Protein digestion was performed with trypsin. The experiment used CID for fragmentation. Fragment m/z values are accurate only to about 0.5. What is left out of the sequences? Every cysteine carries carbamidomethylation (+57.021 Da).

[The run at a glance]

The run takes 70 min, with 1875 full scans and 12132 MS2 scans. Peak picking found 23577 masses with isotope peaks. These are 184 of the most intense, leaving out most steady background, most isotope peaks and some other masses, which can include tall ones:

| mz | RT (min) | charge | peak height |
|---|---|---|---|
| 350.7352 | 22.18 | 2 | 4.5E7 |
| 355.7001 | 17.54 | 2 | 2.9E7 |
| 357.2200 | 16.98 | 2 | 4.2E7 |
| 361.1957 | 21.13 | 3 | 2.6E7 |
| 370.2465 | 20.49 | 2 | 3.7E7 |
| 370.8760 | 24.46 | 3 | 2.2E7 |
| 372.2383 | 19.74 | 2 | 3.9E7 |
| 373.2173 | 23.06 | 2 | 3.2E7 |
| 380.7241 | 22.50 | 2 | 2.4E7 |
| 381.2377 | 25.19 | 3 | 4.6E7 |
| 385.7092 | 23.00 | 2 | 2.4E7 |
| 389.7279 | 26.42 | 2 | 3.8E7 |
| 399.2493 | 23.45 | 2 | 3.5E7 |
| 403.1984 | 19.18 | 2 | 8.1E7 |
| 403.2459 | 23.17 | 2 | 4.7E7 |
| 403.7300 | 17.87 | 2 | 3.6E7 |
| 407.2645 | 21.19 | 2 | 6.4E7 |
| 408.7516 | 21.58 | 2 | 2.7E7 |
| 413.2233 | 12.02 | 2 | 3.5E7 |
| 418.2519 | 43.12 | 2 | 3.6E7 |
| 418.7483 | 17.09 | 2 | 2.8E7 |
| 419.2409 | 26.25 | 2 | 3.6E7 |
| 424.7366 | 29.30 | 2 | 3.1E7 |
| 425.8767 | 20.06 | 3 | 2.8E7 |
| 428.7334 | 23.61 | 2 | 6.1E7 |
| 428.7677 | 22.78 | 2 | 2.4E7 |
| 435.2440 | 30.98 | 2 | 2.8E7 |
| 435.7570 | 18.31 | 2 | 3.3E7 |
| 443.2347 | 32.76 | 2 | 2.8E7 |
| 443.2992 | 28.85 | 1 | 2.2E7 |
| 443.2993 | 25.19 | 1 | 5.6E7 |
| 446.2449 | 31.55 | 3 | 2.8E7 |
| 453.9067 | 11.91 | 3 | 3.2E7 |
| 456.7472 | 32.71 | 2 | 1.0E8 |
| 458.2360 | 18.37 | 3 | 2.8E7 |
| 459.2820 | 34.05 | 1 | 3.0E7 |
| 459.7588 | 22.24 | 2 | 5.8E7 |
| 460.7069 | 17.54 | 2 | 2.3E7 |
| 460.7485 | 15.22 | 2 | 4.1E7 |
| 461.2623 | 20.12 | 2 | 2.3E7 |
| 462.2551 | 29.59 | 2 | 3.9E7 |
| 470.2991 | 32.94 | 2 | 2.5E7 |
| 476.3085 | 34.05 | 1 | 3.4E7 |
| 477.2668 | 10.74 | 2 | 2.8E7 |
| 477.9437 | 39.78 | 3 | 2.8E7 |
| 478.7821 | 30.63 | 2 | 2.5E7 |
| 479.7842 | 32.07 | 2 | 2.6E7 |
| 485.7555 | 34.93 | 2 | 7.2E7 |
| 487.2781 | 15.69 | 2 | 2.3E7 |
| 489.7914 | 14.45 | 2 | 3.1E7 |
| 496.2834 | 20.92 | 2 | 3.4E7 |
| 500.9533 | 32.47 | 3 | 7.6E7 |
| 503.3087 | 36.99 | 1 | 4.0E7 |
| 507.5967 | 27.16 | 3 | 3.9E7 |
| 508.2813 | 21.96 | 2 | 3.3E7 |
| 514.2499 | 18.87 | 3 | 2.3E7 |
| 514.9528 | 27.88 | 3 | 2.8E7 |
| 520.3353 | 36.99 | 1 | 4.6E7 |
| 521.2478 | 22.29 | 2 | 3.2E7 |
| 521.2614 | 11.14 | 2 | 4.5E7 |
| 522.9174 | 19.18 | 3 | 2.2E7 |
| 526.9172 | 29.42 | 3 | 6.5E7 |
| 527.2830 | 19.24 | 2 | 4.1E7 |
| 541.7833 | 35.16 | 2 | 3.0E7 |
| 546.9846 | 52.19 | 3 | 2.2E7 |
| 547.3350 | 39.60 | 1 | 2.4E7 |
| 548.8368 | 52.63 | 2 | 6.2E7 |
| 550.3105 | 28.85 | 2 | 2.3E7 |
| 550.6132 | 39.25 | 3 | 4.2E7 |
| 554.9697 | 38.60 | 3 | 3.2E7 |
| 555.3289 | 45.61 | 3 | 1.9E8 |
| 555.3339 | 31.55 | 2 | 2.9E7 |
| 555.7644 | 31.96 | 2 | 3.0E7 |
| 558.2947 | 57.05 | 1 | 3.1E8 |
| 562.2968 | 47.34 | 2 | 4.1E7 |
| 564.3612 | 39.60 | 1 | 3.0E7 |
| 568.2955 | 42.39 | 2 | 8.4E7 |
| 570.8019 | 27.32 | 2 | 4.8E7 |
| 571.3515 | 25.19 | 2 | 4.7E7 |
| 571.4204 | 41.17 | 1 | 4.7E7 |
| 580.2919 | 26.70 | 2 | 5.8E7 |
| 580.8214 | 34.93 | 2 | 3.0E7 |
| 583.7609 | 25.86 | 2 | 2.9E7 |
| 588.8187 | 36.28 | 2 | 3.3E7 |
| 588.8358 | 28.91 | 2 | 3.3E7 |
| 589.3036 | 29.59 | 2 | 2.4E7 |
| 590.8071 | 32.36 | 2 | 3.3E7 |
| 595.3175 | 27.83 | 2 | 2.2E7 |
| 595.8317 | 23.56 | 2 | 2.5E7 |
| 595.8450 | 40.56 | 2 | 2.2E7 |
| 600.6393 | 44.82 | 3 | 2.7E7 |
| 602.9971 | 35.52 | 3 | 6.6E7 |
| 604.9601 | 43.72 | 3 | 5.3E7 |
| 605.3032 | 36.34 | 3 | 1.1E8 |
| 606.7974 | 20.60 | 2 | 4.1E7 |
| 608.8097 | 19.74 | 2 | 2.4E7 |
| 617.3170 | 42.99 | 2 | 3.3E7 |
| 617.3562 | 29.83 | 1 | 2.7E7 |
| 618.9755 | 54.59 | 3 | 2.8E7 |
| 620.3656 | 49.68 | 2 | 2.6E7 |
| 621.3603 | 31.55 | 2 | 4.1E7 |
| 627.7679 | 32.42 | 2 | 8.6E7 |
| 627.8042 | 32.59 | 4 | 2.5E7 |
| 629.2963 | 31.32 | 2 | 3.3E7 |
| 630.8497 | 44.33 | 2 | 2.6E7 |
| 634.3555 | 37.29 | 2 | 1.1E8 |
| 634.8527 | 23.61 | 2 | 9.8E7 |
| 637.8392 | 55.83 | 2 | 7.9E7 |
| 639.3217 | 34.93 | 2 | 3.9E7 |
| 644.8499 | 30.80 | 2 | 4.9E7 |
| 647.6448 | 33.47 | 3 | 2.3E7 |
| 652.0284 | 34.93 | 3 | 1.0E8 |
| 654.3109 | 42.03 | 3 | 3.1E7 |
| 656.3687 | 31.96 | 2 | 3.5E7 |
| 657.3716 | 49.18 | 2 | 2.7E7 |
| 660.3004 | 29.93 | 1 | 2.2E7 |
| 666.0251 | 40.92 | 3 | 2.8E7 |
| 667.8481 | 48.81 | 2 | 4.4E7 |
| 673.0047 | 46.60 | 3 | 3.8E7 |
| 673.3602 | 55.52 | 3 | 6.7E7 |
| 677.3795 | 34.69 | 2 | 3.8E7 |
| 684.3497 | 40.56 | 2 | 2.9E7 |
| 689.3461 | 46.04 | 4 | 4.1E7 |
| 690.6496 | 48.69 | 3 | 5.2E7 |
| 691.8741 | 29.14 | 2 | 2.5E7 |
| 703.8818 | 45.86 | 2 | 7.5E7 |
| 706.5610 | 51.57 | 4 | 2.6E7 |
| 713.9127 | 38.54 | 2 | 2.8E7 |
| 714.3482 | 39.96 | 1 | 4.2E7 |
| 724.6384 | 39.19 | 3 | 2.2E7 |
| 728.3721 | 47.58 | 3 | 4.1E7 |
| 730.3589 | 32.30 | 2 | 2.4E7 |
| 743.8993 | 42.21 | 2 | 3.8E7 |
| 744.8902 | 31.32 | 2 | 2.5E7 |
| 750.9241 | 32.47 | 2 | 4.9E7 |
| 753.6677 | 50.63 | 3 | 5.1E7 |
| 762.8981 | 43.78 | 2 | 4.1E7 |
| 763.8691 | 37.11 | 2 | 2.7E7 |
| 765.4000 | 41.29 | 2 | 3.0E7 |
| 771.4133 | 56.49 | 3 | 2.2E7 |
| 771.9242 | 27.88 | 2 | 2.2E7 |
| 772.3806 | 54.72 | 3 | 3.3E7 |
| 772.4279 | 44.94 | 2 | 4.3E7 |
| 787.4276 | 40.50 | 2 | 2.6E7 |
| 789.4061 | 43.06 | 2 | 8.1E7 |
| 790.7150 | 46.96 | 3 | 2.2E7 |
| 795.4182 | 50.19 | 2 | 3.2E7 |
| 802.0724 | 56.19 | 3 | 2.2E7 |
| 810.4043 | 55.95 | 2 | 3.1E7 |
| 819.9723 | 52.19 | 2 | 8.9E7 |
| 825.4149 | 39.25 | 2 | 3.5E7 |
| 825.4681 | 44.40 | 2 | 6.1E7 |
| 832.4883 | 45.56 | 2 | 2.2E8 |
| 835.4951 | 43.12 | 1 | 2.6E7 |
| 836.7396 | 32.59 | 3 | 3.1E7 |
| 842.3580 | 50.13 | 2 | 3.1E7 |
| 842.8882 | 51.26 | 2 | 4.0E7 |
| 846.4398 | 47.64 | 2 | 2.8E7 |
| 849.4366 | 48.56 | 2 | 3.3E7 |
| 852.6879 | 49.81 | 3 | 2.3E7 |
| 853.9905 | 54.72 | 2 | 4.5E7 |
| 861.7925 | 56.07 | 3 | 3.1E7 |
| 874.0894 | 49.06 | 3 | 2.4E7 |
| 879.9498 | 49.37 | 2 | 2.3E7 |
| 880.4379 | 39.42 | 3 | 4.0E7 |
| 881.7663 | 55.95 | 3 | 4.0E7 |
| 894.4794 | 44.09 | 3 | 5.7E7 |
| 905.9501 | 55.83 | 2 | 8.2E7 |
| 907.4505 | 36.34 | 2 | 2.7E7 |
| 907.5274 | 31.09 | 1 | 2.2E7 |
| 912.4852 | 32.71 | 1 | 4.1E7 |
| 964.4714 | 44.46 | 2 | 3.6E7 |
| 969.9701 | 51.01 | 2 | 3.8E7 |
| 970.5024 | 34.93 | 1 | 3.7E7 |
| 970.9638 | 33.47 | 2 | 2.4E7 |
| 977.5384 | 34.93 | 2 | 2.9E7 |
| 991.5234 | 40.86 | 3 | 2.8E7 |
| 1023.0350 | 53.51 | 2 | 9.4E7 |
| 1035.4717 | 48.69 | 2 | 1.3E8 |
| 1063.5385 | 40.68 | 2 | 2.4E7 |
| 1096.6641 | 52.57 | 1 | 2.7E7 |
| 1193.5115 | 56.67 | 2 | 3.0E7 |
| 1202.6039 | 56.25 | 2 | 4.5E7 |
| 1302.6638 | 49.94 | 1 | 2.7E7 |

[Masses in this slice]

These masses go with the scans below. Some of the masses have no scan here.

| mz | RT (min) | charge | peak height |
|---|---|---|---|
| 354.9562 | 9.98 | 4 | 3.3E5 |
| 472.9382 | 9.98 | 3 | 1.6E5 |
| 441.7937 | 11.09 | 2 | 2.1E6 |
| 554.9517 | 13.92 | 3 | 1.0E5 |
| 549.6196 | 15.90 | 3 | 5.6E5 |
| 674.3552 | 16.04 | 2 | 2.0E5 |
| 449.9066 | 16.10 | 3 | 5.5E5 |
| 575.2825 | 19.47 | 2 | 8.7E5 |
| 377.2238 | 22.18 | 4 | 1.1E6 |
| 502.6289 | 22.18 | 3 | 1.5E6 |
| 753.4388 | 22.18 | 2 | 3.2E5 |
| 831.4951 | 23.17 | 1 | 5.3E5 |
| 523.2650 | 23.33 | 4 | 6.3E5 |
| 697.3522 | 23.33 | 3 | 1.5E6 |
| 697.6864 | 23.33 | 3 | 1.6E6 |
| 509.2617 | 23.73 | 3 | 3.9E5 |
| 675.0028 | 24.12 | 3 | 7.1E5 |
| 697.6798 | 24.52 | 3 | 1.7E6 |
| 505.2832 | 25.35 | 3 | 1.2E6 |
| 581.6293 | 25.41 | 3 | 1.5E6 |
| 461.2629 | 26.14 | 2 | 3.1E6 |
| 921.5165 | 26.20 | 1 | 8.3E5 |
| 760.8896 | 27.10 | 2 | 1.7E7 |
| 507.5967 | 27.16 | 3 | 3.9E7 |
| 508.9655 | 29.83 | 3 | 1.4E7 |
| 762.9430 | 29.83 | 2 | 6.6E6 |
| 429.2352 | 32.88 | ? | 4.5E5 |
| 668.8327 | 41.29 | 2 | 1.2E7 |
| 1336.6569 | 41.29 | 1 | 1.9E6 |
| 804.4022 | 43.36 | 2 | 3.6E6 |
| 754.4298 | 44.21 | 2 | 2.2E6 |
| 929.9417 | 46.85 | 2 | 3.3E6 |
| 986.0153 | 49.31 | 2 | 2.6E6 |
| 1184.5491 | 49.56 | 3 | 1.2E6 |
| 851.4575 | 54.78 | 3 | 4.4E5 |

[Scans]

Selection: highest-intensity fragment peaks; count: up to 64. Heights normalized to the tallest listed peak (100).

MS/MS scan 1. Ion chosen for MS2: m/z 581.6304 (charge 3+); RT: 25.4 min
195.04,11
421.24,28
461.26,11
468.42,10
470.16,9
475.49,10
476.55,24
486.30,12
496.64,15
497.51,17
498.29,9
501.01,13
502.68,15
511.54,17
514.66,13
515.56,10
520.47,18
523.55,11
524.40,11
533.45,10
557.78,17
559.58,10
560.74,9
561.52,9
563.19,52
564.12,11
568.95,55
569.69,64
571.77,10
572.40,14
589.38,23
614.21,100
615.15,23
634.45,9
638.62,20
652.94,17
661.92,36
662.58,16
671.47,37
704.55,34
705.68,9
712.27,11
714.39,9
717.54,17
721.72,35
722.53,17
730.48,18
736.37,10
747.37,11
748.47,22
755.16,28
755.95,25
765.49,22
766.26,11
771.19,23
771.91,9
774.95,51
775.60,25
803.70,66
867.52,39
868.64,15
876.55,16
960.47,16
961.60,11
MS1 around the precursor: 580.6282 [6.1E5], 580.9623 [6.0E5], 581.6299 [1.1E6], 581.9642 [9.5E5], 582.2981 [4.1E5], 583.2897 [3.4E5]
Assignments: 476.55 y4, 589.38 y5 +L, 704.55 y6 +D, 867.52 y7 +Y, 563.19 y9++ +EK, 661.92 y11++ +PT, 774.95 y13++ +PE, 803.70 y14++ +G, 195.04 b2 +HG, 421.24 b4 +PE, 748.47 b7 +PTE, 876.55 b8 +K, 520.47 b9++ +Y, 634.45 b11++ +DL, 572.40 y5-NH3, 568.95 b10-H2O++, 705.68 y6 isotope, 868.64 y7 isotope
Possible sequences:
  HGPEPTEKYDLSTLR (0.99)

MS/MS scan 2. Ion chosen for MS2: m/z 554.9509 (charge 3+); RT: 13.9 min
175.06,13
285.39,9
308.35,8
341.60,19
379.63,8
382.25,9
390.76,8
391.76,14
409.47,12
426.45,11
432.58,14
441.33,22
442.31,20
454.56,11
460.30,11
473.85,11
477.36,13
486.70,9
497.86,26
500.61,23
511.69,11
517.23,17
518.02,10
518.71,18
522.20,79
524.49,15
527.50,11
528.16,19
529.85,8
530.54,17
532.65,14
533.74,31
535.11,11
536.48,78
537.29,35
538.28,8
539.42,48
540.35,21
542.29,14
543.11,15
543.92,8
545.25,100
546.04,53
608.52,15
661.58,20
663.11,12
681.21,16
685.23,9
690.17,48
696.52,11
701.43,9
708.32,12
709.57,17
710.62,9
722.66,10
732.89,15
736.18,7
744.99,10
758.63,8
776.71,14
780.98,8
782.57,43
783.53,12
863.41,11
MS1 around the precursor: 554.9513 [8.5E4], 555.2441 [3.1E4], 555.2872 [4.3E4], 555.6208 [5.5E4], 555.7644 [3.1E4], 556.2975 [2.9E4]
Assignments: 175.06 y1 +R, 782.57 y7, 661.58 y13++, 690.17 y14++ +G, 758.63 y15++ +H, 390.76 b8++, 744.99 b15++, 736.18 b15-H2O++, 783.53 y7 isotope
Possible sequences:
  M(ox)HGGGPQVTPGKPLDR (0.98)

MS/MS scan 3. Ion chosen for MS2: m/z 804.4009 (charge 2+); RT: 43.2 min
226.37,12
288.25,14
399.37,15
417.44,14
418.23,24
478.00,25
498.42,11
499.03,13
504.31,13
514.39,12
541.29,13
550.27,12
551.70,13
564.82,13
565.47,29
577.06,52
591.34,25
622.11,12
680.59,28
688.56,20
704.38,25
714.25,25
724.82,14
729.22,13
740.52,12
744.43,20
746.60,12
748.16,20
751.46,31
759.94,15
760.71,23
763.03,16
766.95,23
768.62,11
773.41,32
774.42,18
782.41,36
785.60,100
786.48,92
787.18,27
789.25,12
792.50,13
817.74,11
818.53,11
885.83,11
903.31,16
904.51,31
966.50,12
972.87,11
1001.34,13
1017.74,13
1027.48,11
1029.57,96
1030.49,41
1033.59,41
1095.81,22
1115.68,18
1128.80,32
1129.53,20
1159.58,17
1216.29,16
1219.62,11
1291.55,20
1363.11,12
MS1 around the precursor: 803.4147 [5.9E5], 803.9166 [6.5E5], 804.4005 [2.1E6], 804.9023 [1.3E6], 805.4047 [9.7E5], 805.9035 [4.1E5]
Assignments: 591.34 y5, 904.51 y8 +SII, 1033.59 y9 +E, 1219.62 y11 +SV, 288.25 b3 +VMG, 773.41 b8-H2O, 704.38 y6 or b7, 774.42 b8-H2O isotope
Possible sequences:
  VMGTSVESIIATEDR (0.60)

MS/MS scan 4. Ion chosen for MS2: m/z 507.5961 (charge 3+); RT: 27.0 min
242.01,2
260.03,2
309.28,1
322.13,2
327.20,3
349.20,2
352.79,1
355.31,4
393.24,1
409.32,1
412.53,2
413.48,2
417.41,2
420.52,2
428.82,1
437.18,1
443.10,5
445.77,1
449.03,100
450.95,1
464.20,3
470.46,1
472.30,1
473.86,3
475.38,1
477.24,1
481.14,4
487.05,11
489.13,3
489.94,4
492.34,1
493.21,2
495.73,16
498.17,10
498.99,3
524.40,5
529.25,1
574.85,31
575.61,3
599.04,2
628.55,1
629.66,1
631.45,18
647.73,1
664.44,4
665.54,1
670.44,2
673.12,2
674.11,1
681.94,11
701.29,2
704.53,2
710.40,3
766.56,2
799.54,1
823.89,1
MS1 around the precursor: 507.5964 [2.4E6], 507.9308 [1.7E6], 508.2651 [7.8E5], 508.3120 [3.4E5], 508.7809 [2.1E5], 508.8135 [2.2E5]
Assignments: 417.41 y7++, 524.40 y9++ +TI, 574.85 y10++ +T, 631.45 y11++ +I, 681.94 y12++ +T, 710.40 y13++ +G, 449.03 y12-H2O+++, 242.01 b3-H2O
Possible sequences:
  TGTITTIESAHSFR (0.99)

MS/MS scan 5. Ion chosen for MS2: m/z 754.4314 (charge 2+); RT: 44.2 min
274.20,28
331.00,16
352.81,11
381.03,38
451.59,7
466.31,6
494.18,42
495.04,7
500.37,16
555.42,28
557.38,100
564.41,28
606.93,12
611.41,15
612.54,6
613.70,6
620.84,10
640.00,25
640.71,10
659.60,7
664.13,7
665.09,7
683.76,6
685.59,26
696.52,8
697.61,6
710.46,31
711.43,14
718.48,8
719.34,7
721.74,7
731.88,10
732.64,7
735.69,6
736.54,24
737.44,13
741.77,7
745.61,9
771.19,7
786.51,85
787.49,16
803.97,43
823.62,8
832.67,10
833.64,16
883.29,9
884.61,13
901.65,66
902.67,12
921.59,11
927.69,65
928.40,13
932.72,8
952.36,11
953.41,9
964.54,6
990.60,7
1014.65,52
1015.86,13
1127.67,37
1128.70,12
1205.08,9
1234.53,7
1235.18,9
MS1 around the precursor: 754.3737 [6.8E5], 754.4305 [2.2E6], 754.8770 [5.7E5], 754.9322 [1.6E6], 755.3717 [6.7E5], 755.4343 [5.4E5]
Assignments: 274.20 y2 +VR, 500.37 y4 +PE, 557.38 y5 +G, 685.59 y6 +K, 786.51 y7 +T, 901.65 y8 +D, 451.59 y8++, 1014.65 y9 +L, 1127.67 y10 +L, 564.41 y10++, 494.18 b5, 823.62 b8 +LDT, 884.61 y8-NH3, 555.42 y10-H2O++, 990.60 b10-H2O, 466.31 a5, 745.61 parent-H2O++, 495.04 b5 isotope, 787.49 y7 isotope, 902.67 y8 isotope, 1128.70 y10 isotope
Possible sequences:
  (pyro)-QVAVLLDTKGPEVR (0.99)

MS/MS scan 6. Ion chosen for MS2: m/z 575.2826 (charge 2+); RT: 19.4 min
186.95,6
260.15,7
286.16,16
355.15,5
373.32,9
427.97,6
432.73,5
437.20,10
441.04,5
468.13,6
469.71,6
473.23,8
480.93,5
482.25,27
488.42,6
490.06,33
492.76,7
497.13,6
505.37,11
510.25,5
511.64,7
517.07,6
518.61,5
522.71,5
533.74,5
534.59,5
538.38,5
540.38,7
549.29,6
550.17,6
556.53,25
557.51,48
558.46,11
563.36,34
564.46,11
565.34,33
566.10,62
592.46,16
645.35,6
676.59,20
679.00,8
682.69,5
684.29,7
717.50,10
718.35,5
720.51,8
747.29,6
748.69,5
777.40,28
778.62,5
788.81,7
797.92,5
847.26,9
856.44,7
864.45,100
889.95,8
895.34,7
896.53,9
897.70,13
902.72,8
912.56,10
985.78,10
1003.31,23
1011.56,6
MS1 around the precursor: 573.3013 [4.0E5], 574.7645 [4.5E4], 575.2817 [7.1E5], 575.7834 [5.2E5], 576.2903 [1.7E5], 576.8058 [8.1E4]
Assignments: 260.15 y2 +IK, 505.37 y4 +NM, 592.46 y5 +S, 720.51 y6 +Q, 777.40 y7 +G, 864.45 y8 +S, 482.25 y9++ +V, 286.16 b3 +DAV, 373.32 b4 +S, 645.35 b7 +GQS, 1003.31 b10 +NMI, 355.15 b4-H2O, 540.38 b6-H2O, 566.10 parent-H2O++
Possible sequences:
  DAVSGQSNMIK (0.99)

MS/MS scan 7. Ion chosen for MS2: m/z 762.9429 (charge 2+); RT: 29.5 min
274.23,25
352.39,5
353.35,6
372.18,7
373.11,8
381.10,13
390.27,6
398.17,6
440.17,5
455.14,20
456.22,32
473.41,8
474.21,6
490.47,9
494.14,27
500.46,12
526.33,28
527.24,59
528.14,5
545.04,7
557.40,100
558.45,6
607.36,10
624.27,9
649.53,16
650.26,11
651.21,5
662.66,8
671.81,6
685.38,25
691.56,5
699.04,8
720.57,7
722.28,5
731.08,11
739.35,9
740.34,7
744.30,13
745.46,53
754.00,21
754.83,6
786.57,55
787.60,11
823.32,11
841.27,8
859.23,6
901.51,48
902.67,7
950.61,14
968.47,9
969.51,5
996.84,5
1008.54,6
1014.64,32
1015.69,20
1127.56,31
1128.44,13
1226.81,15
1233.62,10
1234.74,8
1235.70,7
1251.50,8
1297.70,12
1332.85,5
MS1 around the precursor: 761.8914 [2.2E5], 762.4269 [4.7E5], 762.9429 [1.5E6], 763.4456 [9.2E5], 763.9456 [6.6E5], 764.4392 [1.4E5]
Against scan 5, the neutral mass is about 17.02 Da heavier. The peaks in common include scan 5's y2, y4, y5, y6, y7, y8, y9 and y10.
Assignments: 274.23 y2 +VR, 500.46 y4 +PE, 557.40 y5 +G, 685.38 y6 +K, 786.57 y7 +T, 901.51 y8 +D, 1014.64 y9 +L, 1127.56 y10 +L, 1226.81 y11 +V, 1297.70 y12 +A, 649.53 y12++, 699.04 y13++ +V, 398.17 b4, 624.27 b6 +LL, 739.35 b7 +D, 968.47 b9 +TK, 381.10 b4-NH3, 607.36 b6-NH3, 950.61 b9-H2O, 1008.54 b10-NH3, 1233.62 b12-H2O, 1332.85 b13-H2O, 754.00 parent-H2O++, 558.45 y5 isotope, 787.60 y7 isotope, 902.67 y8 isotope, 969.51 b9 isotope, 1015.69 y9 isotope, 1128.44 y10 isotope
Possible sequences:
  QVAVLLDTKGPEVR (0.99)

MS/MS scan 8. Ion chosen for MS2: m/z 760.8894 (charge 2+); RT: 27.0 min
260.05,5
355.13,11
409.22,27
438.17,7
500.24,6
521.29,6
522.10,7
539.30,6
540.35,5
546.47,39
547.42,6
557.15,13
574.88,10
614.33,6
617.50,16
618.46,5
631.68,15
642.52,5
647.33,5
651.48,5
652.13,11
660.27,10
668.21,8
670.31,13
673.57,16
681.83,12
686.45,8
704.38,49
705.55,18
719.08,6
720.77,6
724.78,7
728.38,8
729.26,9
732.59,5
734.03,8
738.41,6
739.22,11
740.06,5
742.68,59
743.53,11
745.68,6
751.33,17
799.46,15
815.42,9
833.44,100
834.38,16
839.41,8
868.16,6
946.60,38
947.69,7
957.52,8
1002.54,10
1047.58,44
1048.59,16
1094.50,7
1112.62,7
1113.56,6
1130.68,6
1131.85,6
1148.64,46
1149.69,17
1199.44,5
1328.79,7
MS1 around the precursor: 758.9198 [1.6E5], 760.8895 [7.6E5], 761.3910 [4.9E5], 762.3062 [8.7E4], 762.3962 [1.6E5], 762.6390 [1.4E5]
Same neutral mass as scan 4, in a different charge state and at about the same time. Shared peaks include that scan's y10++, y11++ and y12++.
Assignments: 409.22 y3 +SFR, 546.47 y4 +H, 617.50 y5 +A, 704.38 y6 +S, 833.44 y7 +E, 946.60 y8 +I, 1047.58 y9 +T, 1148.64 y10 +T, 574.88 y10++, 631.68 y11++ +I, 681.83 y12++ +T, 260.05 b3 +TGT, 1112.62 b11, 686.45 y6-H2O, 815.42 y7-H2O, 1130.68 y10-H2O, 355.13 b4-H2O, 670.31 b7-H2O, 799.46 b8-H2O, 957.52 b10-H2O, 1094.50 b11-H2O, 1328.79 b13-H2O, 557.15 b11++ or b6-H2O, 618.46 y5 isotope, 705.55 y6 isotope, 834.38 y7 isotope, 947.69 y8 isotope, 1048.59 y9 isotope, 1131.85 y10-H2O isotope, 1149.69 y10 isotope
Possible sequences:
  TGTITTIESAHSFR (0.99)

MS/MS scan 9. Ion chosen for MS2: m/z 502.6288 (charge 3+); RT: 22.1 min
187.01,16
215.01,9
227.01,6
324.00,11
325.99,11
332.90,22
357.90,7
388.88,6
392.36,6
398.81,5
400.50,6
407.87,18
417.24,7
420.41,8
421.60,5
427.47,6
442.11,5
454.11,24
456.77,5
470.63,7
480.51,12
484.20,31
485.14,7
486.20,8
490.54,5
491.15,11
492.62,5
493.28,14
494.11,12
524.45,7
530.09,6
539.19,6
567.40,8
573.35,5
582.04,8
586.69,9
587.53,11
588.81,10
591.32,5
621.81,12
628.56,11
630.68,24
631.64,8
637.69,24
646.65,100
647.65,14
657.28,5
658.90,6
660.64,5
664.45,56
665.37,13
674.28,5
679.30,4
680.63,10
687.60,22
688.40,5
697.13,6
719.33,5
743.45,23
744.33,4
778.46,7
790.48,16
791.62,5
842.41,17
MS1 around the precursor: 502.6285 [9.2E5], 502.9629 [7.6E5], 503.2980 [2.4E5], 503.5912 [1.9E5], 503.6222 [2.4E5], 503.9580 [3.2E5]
Assignments: 567.40 y5, 664.45 y6 +P, 332.90 y6++, 524.45 y10++, 582.04 y11++ +D, 646.65 y12++ +E, 215.01 b2 +TL, 743.45 b7, 842.41 b8 +V, 680.63 b13++, 187.01 a2, 454.11 y4 or b13+++, 665.37 y6 isotope, 744.33 b7 isotope
Possible sequences:
  TLEDGKVVPIVAHK (0.90)

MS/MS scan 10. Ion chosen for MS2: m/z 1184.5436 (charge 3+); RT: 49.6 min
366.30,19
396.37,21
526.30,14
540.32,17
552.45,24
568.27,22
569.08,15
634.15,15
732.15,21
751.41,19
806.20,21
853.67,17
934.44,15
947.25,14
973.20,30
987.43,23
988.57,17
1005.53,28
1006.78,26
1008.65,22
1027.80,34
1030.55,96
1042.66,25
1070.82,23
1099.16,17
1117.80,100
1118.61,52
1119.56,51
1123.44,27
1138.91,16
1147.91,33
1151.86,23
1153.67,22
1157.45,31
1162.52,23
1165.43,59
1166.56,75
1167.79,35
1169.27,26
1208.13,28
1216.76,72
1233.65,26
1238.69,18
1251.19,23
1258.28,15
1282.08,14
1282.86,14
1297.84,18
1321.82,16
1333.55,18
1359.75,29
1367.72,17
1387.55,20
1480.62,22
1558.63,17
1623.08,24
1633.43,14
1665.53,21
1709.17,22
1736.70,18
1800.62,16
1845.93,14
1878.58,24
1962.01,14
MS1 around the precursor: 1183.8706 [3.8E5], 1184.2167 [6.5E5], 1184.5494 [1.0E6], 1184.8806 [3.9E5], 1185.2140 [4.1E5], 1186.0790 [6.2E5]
Assignments: 1030.55 y9, 1117.80 y10 +S, 1558.63 y14, 1216.76 b22++, 1359.75 b25++ +SPT, 987.43 b18-H2O++, 1208.13 b22-H2O++, 1118.61 y10 isotope
Possible sequences:
  IADDGKEMIMPGDDCTLEVTLQSPTPM(ox)NEGLR at M+2 (0.40)

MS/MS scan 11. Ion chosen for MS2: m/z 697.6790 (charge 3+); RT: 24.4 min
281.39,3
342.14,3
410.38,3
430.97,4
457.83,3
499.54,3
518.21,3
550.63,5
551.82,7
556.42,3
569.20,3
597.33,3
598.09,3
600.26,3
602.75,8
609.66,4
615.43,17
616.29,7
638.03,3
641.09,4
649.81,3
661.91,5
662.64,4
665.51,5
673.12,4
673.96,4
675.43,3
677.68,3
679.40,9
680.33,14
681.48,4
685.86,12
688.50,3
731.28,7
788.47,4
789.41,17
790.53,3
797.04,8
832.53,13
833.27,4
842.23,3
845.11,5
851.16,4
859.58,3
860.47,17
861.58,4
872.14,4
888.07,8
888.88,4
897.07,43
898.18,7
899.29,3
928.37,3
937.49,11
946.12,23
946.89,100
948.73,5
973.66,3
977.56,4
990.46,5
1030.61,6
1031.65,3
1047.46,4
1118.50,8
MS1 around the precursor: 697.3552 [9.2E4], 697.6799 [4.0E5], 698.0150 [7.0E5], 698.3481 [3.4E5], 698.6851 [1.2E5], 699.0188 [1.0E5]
Assignments: 615.43 y6, 789.41 y8 +SS, 860.47 y9 +A, 1030.61 y11 +GL, 797.04 y16++, 832.53 y17++ +A, 897.07 y18++ +E, 946.89 y19++ +V, 990.46 b9, 1118.50 b11 +AG, 597.33 y6-H2O, 937.49 y19-H2O++, 790.53 y8 isotope, 861.58 y9 isotope, 1031.65 y11 isotope
Possible sequences:
  AKVEAMCEAAGLASSPN(deam)GAKK (0.95)

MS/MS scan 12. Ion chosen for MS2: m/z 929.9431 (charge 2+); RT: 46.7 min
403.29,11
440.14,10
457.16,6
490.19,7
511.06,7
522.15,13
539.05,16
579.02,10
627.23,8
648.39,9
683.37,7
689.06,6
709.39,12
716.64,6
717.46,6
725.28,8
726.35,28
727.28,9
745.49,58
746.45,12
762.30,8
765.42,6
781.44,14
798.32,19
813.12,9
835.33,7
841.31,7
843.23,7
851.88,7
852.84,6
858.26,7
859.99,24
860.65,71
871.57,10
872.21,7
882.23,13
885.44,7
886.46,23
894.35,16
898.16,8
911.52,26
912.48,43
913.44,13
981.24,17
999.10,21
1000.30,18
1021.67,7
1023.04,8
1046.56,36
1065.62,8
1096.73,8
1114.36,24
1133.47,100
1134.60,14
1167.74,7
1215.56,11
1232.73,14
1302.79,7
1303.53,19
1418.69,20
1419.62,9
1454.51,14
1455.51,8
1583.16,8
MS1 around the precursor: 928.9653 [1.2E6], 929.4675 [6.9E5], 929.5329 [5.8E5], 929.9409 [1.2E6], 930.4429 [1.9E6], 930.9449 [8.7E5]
Assignments: 648.39 y5, 745.49 y6 +P, 860.65 y7 +D, 1046.56 y8 +W, 1133.47 y9 +S, 1232.73 y10 +V, 1418.69 y11 +W, 894.35 y15++, 627.23 b6, 726.35 b7 +V, 1114.36 b10 +SWD, 1454.51 b13 +PNE, 843.23 y7-NH3, 1215.56 y10-NH3, 885.44 y15-H2O++, 709.39 b7-NH3, 727.28 b7 isotope, 746.45 y6 isotope, 1134.60 y9 isotope, 1419.62 y11 isotope, 1455.51 b13 isotope
Possible sequences:
  AAAVQWVSWDPNEETR (0.99)

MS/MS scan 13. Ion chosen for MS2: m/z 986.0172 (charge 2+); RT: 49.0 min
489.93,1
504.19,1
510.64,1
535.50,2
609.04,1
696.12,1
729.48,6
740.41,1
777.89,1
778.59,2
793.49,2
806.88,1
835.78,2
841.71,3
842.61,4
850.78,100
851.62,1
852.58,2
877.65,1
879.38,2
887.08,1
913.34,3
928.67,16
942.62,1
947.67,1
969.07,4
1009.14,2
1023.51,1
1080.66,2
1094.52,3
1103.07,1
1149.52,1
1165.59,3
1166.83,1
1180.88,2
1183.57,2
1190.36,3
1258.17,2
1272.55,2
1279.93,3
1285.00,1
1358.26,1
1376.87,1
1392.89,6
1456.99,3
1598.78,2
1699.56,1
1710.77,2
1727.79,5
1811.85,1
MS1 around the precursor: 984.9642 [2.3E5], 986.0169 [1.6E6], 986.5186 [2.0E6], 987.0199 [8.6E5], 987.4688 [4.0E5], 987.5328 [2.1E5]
Assignments: 852.58 y7, 1094.52 y9 +LE, 1165.59 y10 +A, 1392.89 y12 +LN, 850.78 y15++ +PPI, 928.67 y17++ +GV, 1598.78 b15, 1727.79 b16 +E, 778.59 a8
Possible sequences:
  DGVPPILNALEVENHEPK (0.99)

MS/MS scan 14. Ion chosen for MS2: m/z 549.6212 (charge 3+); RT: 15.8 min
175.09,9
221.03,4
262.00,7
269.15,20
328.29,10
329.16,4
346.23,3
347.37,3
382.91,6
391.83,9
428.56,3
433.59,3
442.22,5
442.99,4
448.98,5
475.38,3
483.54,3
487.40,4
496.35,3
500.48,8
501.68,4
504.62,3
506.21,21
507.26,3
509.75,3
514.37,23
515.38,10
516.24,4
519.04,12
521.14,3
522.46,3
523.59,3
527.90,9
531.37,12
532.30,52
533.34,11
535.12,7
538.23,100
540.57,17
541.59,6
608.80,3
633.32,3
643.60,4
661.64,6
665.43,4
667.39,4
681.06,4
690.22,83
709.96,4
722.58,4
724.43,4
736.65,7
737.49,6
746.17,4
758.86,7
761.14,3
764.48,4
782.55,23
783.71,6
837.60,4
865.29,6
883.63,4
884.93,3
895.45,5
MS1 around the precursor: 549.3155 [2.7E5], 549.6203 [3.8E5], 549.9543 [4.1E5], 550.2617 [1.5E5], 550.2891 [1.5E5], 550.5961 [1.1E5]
Compared with scan 2, this peptide measures about 15.99 Da lighter. The peaks in common include scan 2's y1, y7 and y14++.
Assignments: 175.09 y1 +R, 500.48 y4 +PLD, 782.55 y7 +PGK, 391.83 y7++, 883.63 y8 +T, 328.29 y9+++ +V, 690.22 y14++, 506.21 y15+++ +H, 269.15 b2 +MH, 665.43 b7, 865.29 b9 +VT, 667.39 y6-H2O, 783.71 y7 isotope
Possible sequences:
  MHGGGPQVTPGKPLDR (0.99)

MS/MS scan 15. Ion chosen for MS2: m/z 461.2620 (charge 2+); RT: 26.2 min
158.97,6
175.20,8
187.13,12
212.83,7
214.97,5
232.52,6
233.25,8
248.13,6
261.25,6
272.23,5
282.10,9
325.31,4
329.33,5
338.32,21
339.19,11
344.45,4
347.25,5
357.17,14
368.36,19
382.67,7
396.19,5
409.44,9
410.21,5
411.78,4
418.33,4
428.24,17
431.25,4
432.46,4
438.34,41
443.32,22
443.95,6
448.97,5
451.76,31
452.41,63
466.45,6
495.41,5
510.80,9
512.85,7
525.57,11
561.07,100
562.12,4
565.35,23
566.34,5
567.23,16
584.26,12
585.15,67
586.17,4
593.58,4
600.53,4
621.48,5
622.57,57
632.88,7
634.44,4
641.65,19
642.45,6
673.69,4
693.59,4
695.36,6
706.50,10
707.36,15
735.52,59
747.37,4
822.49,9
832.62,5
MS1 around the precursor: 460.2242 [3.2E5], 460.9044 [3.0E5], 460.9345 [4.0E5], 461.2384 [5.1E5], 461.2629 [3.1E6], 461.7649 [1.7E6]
Assignments: 175.20 y1 +R, 338.32 y2 +Y, 409.44 y3 +A, 565.35 y5 +VG, 622.57 y6 +G, 735.52 y7 +L, 368.36 y7++, 822.49 y8 +S, 187.13 b2 +VS, 357.17 b4 +LG, 584.26 b7 +VGA, 747.37 b8 +Y, 282.10 b3-H2O, 438.34 b5-H2O, 495.41 b6-H2O, 272.23 a3, 452.41 parent-H2O++
Possible sequences:
  VSLGVGAYR (0.99)

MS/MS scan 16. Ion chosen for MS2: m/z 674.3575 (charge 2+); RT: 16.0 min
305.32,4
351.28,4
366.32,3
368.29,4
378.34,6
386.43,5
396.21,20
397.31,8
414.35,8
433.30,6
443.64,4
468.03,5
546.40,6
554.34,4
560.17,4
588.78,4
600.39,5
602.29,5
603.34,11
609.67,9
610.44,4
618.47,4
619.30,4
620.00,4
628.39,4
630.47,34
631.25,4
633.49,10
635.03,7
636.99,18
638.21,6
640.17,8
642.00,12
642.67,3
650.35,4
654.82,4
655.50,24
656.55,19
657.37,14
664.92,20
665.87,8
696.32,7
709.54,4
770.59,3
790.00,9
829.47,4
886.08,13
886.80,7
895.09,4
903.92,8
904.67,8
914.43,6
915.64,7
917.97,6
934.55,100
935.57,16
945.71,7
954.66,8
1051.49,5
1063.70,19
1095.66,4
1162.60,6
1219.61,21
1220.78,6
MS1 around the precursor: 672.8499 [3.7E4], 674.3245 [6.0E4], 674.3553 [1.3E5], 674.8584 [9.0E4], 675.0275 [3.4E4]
Assignments: 433.30 y4, 546.40 y5 +I, 709.54 y6 +Y, 934.55 y8 +PQ, 1063.70 y9 +E, 1162.60 y10 +V, 1219.61 y11 +G, 414.35 b4, 915.64 b8, 396.21 b4-H2O, 386.43 a4, 935.57 y8 isotope, 1220.78 y11 isotope
Possible sequences:
  KGVEPQYINGSR (0.95)

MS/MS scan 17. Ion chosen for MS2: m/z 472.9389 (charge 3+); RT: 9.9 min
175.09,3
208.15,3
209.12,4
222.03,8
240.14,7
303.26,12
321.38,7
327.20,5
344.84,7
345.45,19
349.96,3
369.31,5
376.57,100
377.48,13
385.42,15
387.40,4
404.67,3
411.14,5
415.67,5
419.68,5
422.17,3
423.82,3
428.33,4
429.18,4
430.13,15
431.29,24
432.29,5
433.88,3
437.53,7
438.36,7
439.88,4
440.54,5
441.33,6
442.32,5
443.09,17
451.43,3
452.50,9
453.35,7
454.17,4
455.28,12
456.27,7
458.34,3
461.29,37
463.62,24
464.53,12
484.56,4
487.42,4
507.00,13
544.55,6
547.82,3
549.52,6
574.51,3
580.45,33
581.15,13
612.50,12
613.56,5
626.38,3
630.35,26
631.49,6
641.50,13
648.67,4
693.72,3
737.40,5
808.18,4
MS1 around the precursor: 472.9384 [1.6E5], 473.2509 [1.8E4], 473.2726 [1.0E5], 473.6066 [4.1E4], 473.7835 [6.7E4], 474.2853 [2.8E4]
Assignments: 175.09 y1 +R, 303.26 y3 +GA, 431.29 y4 +K, 544.55 y5 +L, 641.50 y6 +P, 321.38 y6++, 385.42 y7++ +K, 443.09 y8++ +D, 507.00 y9++ +Q, 580.45 y10++ +F, 430.13 y11+++ +K, 630.35 b5-H2O, 432.29 y4 isotope, 631.49 b5-H2O isotope
Possible sequences:
  EKFQDKPLKGAR (0.99)

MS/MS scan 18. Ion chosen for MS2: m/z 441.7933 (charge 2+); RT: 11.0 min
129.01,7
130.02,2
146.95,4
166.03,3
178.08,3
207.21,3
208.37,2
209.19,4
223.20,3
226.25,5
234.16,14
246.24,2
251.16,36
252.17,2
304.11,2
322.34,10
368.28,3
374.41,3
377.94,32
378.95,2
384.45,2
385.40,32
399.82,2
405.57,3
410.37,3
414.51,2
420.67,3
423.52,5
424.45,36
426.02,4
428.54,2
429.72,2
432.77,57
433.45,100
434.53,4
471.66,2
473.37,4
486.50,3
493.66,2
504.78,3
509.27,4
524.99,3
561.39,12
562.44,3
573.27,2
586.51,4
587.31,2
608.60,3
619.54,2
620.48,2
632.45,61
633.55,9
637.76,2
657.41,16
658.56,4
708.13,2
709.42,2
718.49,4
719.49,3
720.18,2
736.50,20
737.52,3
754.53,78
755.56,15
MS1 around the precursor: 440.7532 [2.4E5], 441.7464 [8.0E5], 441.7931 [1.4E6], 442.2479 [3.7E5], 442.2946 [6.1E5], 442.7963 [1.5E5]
Assignments: 246.24 y2 +VK, 473.37 y5 +VGA, 586.51 y6 +L, 657.41 y7 +A, 754.53 y8 +P, 377.94 y8++, 226.25 b2 +KP, 410.37 b4 +AL, 509.27 b5 +V, 736.50 b8 +GAV, 209.19 b2-NH3, 718.49 b8-H2O, 432.77 parent-H2O++, 587.31 y6 isotope, 658.56 y7 isotope, 755.56 y8 isotope
Possible sequences:
  KPALVGAVK (0.99)

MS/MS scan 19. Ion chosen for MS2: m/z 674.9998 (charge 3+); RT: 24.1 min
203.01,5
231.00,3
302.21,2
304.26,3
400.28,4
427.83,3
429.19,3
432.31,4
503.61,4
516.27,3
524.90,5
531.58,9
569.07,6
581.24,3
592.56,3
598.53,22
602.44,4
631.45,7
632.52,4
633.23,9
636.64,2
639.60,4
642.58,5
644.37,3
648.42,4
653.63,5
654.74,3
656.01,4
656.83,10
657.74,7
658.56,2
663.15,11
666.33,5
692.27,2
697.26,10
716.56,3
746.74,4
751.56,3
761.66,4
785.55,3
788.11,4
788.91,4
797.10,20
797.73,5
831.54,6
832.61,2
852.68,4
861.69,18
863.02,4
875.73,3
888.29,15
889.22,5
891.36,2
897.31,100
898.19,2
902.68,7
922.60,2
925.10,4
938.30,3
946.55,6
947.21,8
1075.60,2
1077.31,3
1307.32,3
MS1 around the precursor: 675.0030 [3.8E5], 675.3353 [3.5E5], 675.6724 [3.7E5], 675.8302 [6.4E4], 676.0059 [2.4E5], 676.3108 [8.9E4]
Assignments: 304.26 y2 +ER, 432.31 y3 +K, 531.58 y4 +V, 602.44 y5 +A, 716.56 y6 +N, 831.54 y7 +D, 902.68 y8 +A, 633.23 y11++ +YAQ, 697.26 y12++ +K, 761.66 y13++ +E, 861.69 y15++ +EA, 897.31 y16++ +A, 598.53 y16+++, 631.45 b6, 922.60 b8 +KY, 925.10 b17++, 888.29 y16-H2O++, 832.61 y7 isotope
Possible sequences:
  MVAEAEKYAQADNAVKER (0.99)

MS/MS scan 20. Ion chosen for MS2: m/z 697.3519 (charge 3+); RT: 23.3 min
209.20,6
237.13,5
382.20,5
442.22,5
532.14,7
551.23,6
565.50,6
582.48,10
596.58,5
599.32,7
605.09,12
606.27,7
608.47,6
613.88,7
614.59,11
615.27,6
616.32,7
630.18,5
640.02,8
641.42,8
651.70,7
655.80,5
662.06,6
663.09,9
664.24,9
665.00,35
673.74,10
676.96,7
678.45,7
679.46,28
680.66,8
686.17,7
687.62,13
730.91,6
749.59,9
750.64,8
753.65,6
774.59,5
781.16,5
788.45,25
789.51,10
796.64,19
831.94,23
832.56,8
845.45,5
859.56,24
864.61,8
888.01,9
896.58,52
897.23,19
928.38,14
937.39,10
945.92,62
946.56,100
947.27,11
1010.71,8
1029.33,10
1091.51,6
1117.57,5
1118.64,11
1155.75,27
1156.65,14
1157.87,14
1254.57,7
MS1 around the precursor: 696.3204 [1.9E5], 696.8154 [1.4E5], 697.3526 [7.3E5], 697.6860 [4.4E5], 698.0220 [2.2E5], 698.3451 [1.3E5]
Compared with scan 11, this peptide measures about 0.98 Da lighter. The peaks in common include scan 11's b11, y16++ and y18++.
Assignments: 614.59 y6, 788.45 y8 +SS, 859.56 y9 +A, 730.91 y15++, 796.64 y16++ +M, 831.94 y17++ +A, 896.58 y18++ +E, 945.92 y19++ +V, 1118.64 b11, 616.32 b12++ +L, 789.51 y8 isotope
Possible sequences:
  AKVEAMCEAAGLASSPNGAKK (0.99)

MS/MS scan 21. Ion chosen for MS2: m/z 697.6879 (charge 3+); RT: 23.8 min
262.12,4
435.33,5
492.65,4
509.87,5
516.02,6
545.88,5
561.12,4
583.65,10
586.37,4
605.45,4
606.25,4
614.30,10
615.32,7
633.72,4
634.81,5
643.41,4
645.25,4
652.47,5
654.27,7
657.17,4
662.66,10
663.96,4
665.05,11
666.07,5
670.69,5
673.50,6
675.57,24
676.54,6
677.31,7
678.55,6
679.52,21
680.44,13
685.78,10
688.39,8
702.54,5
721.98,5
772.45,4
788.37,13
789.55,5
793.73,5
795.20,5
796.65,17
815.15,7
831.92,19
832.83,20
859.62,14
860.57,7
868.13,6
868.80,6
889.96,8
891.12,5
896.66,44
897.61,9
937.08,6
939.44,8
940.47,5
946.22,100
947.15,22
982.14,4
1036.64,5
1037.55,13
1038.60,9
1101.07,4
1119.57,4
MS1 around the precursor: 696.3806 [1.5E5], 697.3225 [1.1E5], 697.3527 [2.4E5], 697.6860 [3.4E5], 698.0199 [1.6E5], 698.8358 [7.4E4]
Assignments: 614.30 y6, 788.37 y8 +SS, 859.62 y9 +A, 586.37 y13++, 796.65 y16++ +MCE, 831.92 y17++ +A, 896.66 y18++ +E, 946.22 y19++ +V, 789.55 y8 isotope, 860.57 y9 isotope
Possible sequences:
  AKVEAMCEAAGLASSPNGAKK at M+1 (0.85)
  AKVEAMCEAAGLASSPN(deam)GAKK (0.05)
The extra dalton could be deamidation or an isotope peak.

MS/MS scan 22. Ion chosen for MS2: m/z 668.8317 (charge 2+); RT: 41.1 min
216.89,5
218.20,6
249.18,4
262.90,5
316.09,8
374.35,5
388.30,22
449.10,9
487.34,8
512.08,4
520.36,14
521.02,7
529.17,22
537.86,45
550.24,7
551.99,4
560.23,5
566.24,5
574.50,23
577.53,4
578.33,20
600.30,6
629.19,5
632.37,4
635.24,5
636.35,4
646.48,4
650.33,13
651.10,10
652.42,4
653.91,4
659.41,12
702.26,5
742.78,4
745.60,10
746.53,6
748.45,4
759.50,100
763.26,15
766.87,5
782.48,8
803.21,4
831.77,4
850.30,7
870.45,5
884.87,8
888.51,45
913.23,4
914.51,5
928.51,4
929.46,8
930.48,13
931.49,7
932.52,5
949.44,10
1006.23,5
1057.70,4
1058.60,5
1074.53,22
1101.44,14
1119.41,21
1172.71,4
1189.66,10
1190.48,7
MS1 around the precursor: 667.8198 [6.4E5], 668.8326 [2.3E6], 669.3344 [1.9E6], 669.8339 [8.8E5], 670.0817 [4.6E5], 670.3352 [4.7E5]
Assignments: 218.20 y2 +AK, 388.30 y4 +GI, 487.34 y5 +V, 574.50 y6 +S, 759.50 y8 +GQ, 888.51 y9 +E, 1074.53 y10 +W, 537.86 y10++, 1189.66 y11 +D, 449.10 b3 +FDW, 578.33 b4 +E, 635.24 b5 +G, 763.26 b6 +Q, 850.30 b7 +S, 949.44 b8 +V, 1119.41 b10 +GI, 870.45 y9-H2O, 560.23 b4-H2O, 1101.44 b10-H2O, 550.24 a4
Possible sequences:
  FDWEGQSVGIAK (0.99)

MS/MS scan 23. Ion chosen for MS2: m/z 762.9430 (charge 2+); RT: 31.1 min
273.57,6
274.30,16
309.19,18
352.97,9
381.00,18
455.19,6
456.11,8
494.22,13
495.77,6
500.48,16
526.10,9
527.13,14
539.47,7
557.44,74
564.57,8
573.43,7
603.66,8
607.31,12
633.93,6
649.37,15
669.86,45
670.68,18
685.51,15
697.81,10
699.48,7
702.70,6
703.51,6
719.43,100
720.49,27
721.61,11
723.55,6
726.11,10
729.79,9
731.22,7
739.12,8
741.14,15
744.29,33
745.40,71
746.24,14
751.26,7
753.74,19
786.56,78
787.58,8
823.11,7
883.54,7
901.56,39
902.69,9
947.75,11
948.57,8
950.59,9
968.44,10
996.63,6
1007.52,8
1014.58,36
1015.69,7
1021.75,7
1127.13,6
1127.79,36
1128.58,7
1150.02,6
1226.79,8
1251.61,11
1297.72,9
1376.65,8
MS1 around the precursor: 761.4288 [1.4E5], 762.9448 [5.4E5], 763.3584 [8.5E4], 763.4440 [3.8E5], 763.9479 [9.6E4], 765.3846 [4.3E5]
Same precursor as scan 7, but 2 min later. Shared peaks include that scan's y5, y6, y7, y8, y9, y10, y11 and y12.
Assignments: 274.30 y2 +VR, 500.48 y4 +PE, 557.44 y5 +G, 685.51 y6 +K, 786.56 y7 +T, 901.56 y8 +D, 1014.58 y9 +L, 1127.79 y10 +L, 564.57 y10++, 1226.79 y11 +V, 1297.72 y12 +A, 539.47 y5-H2O, 883.54 y8-H2O, 996.63 y9-H2O, 950.59 b9-H2O, 787.58 y7 isotope, 902.69 y8 isotope, 1015.69 y9 isotope
Possible sequences:
  QVAVLLDTKGPEVR (0.99)

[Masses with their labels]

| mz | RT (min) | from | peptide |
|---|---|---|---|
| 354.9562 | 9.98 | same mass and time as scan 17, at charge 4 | EKFQDKPLKGAR |
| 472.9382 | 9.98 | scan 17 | EKFQDKPLKGAR |
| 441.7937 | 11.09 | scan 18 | KPALVGAVK |
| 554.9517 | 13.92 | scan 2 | M(ox)HGGGPQVTPGKPLDR |
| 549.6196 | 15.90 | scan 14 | MHGGGPQVTPGKPLDR |
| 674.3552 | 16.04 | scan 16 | KGVEPQYINGSR |
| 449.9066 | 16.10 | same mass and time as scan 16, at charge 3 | KGVEPQYINGSR |
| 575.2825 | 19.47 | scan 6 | DAVSGQSNMIK |
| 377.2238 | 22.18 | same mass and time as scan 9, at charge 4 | TLEDGKVVPIVAHK |
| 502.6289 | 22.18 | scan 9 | TLEDGKVVPIVAHK |
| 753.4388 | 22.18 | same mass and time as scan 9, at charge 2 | TLEDGKVVPIVAHK |
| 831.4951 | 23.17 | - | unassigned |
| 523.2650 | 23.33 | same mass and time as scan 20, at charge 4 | AKVEAMCEAAGLASSPNGAKK |
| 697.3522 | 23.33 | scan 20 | AKVEAMCEAAGLASSPNGAKK |
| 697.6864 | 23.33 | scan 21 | AKVEAMCEAAGLASSPNGAKK at M+1 |
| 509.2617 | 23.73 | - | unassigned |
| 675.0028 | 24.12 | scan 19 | MVAEAEKYAQADNAVKER |
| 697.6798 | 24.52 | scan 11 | AKVEAMCEAAGLASSPN(deam)GAKK |
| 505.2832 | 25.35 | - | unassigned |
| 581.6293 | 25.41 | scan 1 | HGPEPTEKYDLSTLR |
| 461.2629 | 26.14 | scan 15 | VSLGVGAYR |
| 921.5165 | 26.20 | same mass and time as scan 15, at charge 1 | VSLGVGAYR |
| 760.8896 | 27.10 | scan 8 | TGTITTIESAHSFR |
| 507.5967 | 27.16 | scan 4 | TGTITTIESAHSFR |
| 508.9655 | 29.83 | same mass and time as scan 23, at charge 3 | QVAVLLDTKGPEVR |
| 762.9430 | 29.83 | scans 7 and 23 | QVAVLLDTKGPEVR |
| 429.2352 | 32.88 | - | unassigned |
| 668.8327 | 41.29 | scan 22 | FDWEGQSVGIAK |
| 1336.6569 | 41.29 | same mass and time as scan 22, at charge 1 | FDWEGQSVGIAK |
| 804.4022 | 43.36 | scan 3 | VMGTSVESIIATEDR (uncertain) |
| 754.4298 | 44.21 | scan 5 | (pyro)-QVAVLLDTKGPEVR |
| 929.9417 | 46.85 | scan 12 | AAAVQWVSWDPNEETR |
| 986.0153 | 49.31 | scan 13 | DGVPPILNALEVENHEPK |
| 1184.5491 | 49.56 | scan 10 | IADDGKEMIMPGDDCTLEVTLQSPTPM(ox)NEGLR at M+2 (only a guess) |
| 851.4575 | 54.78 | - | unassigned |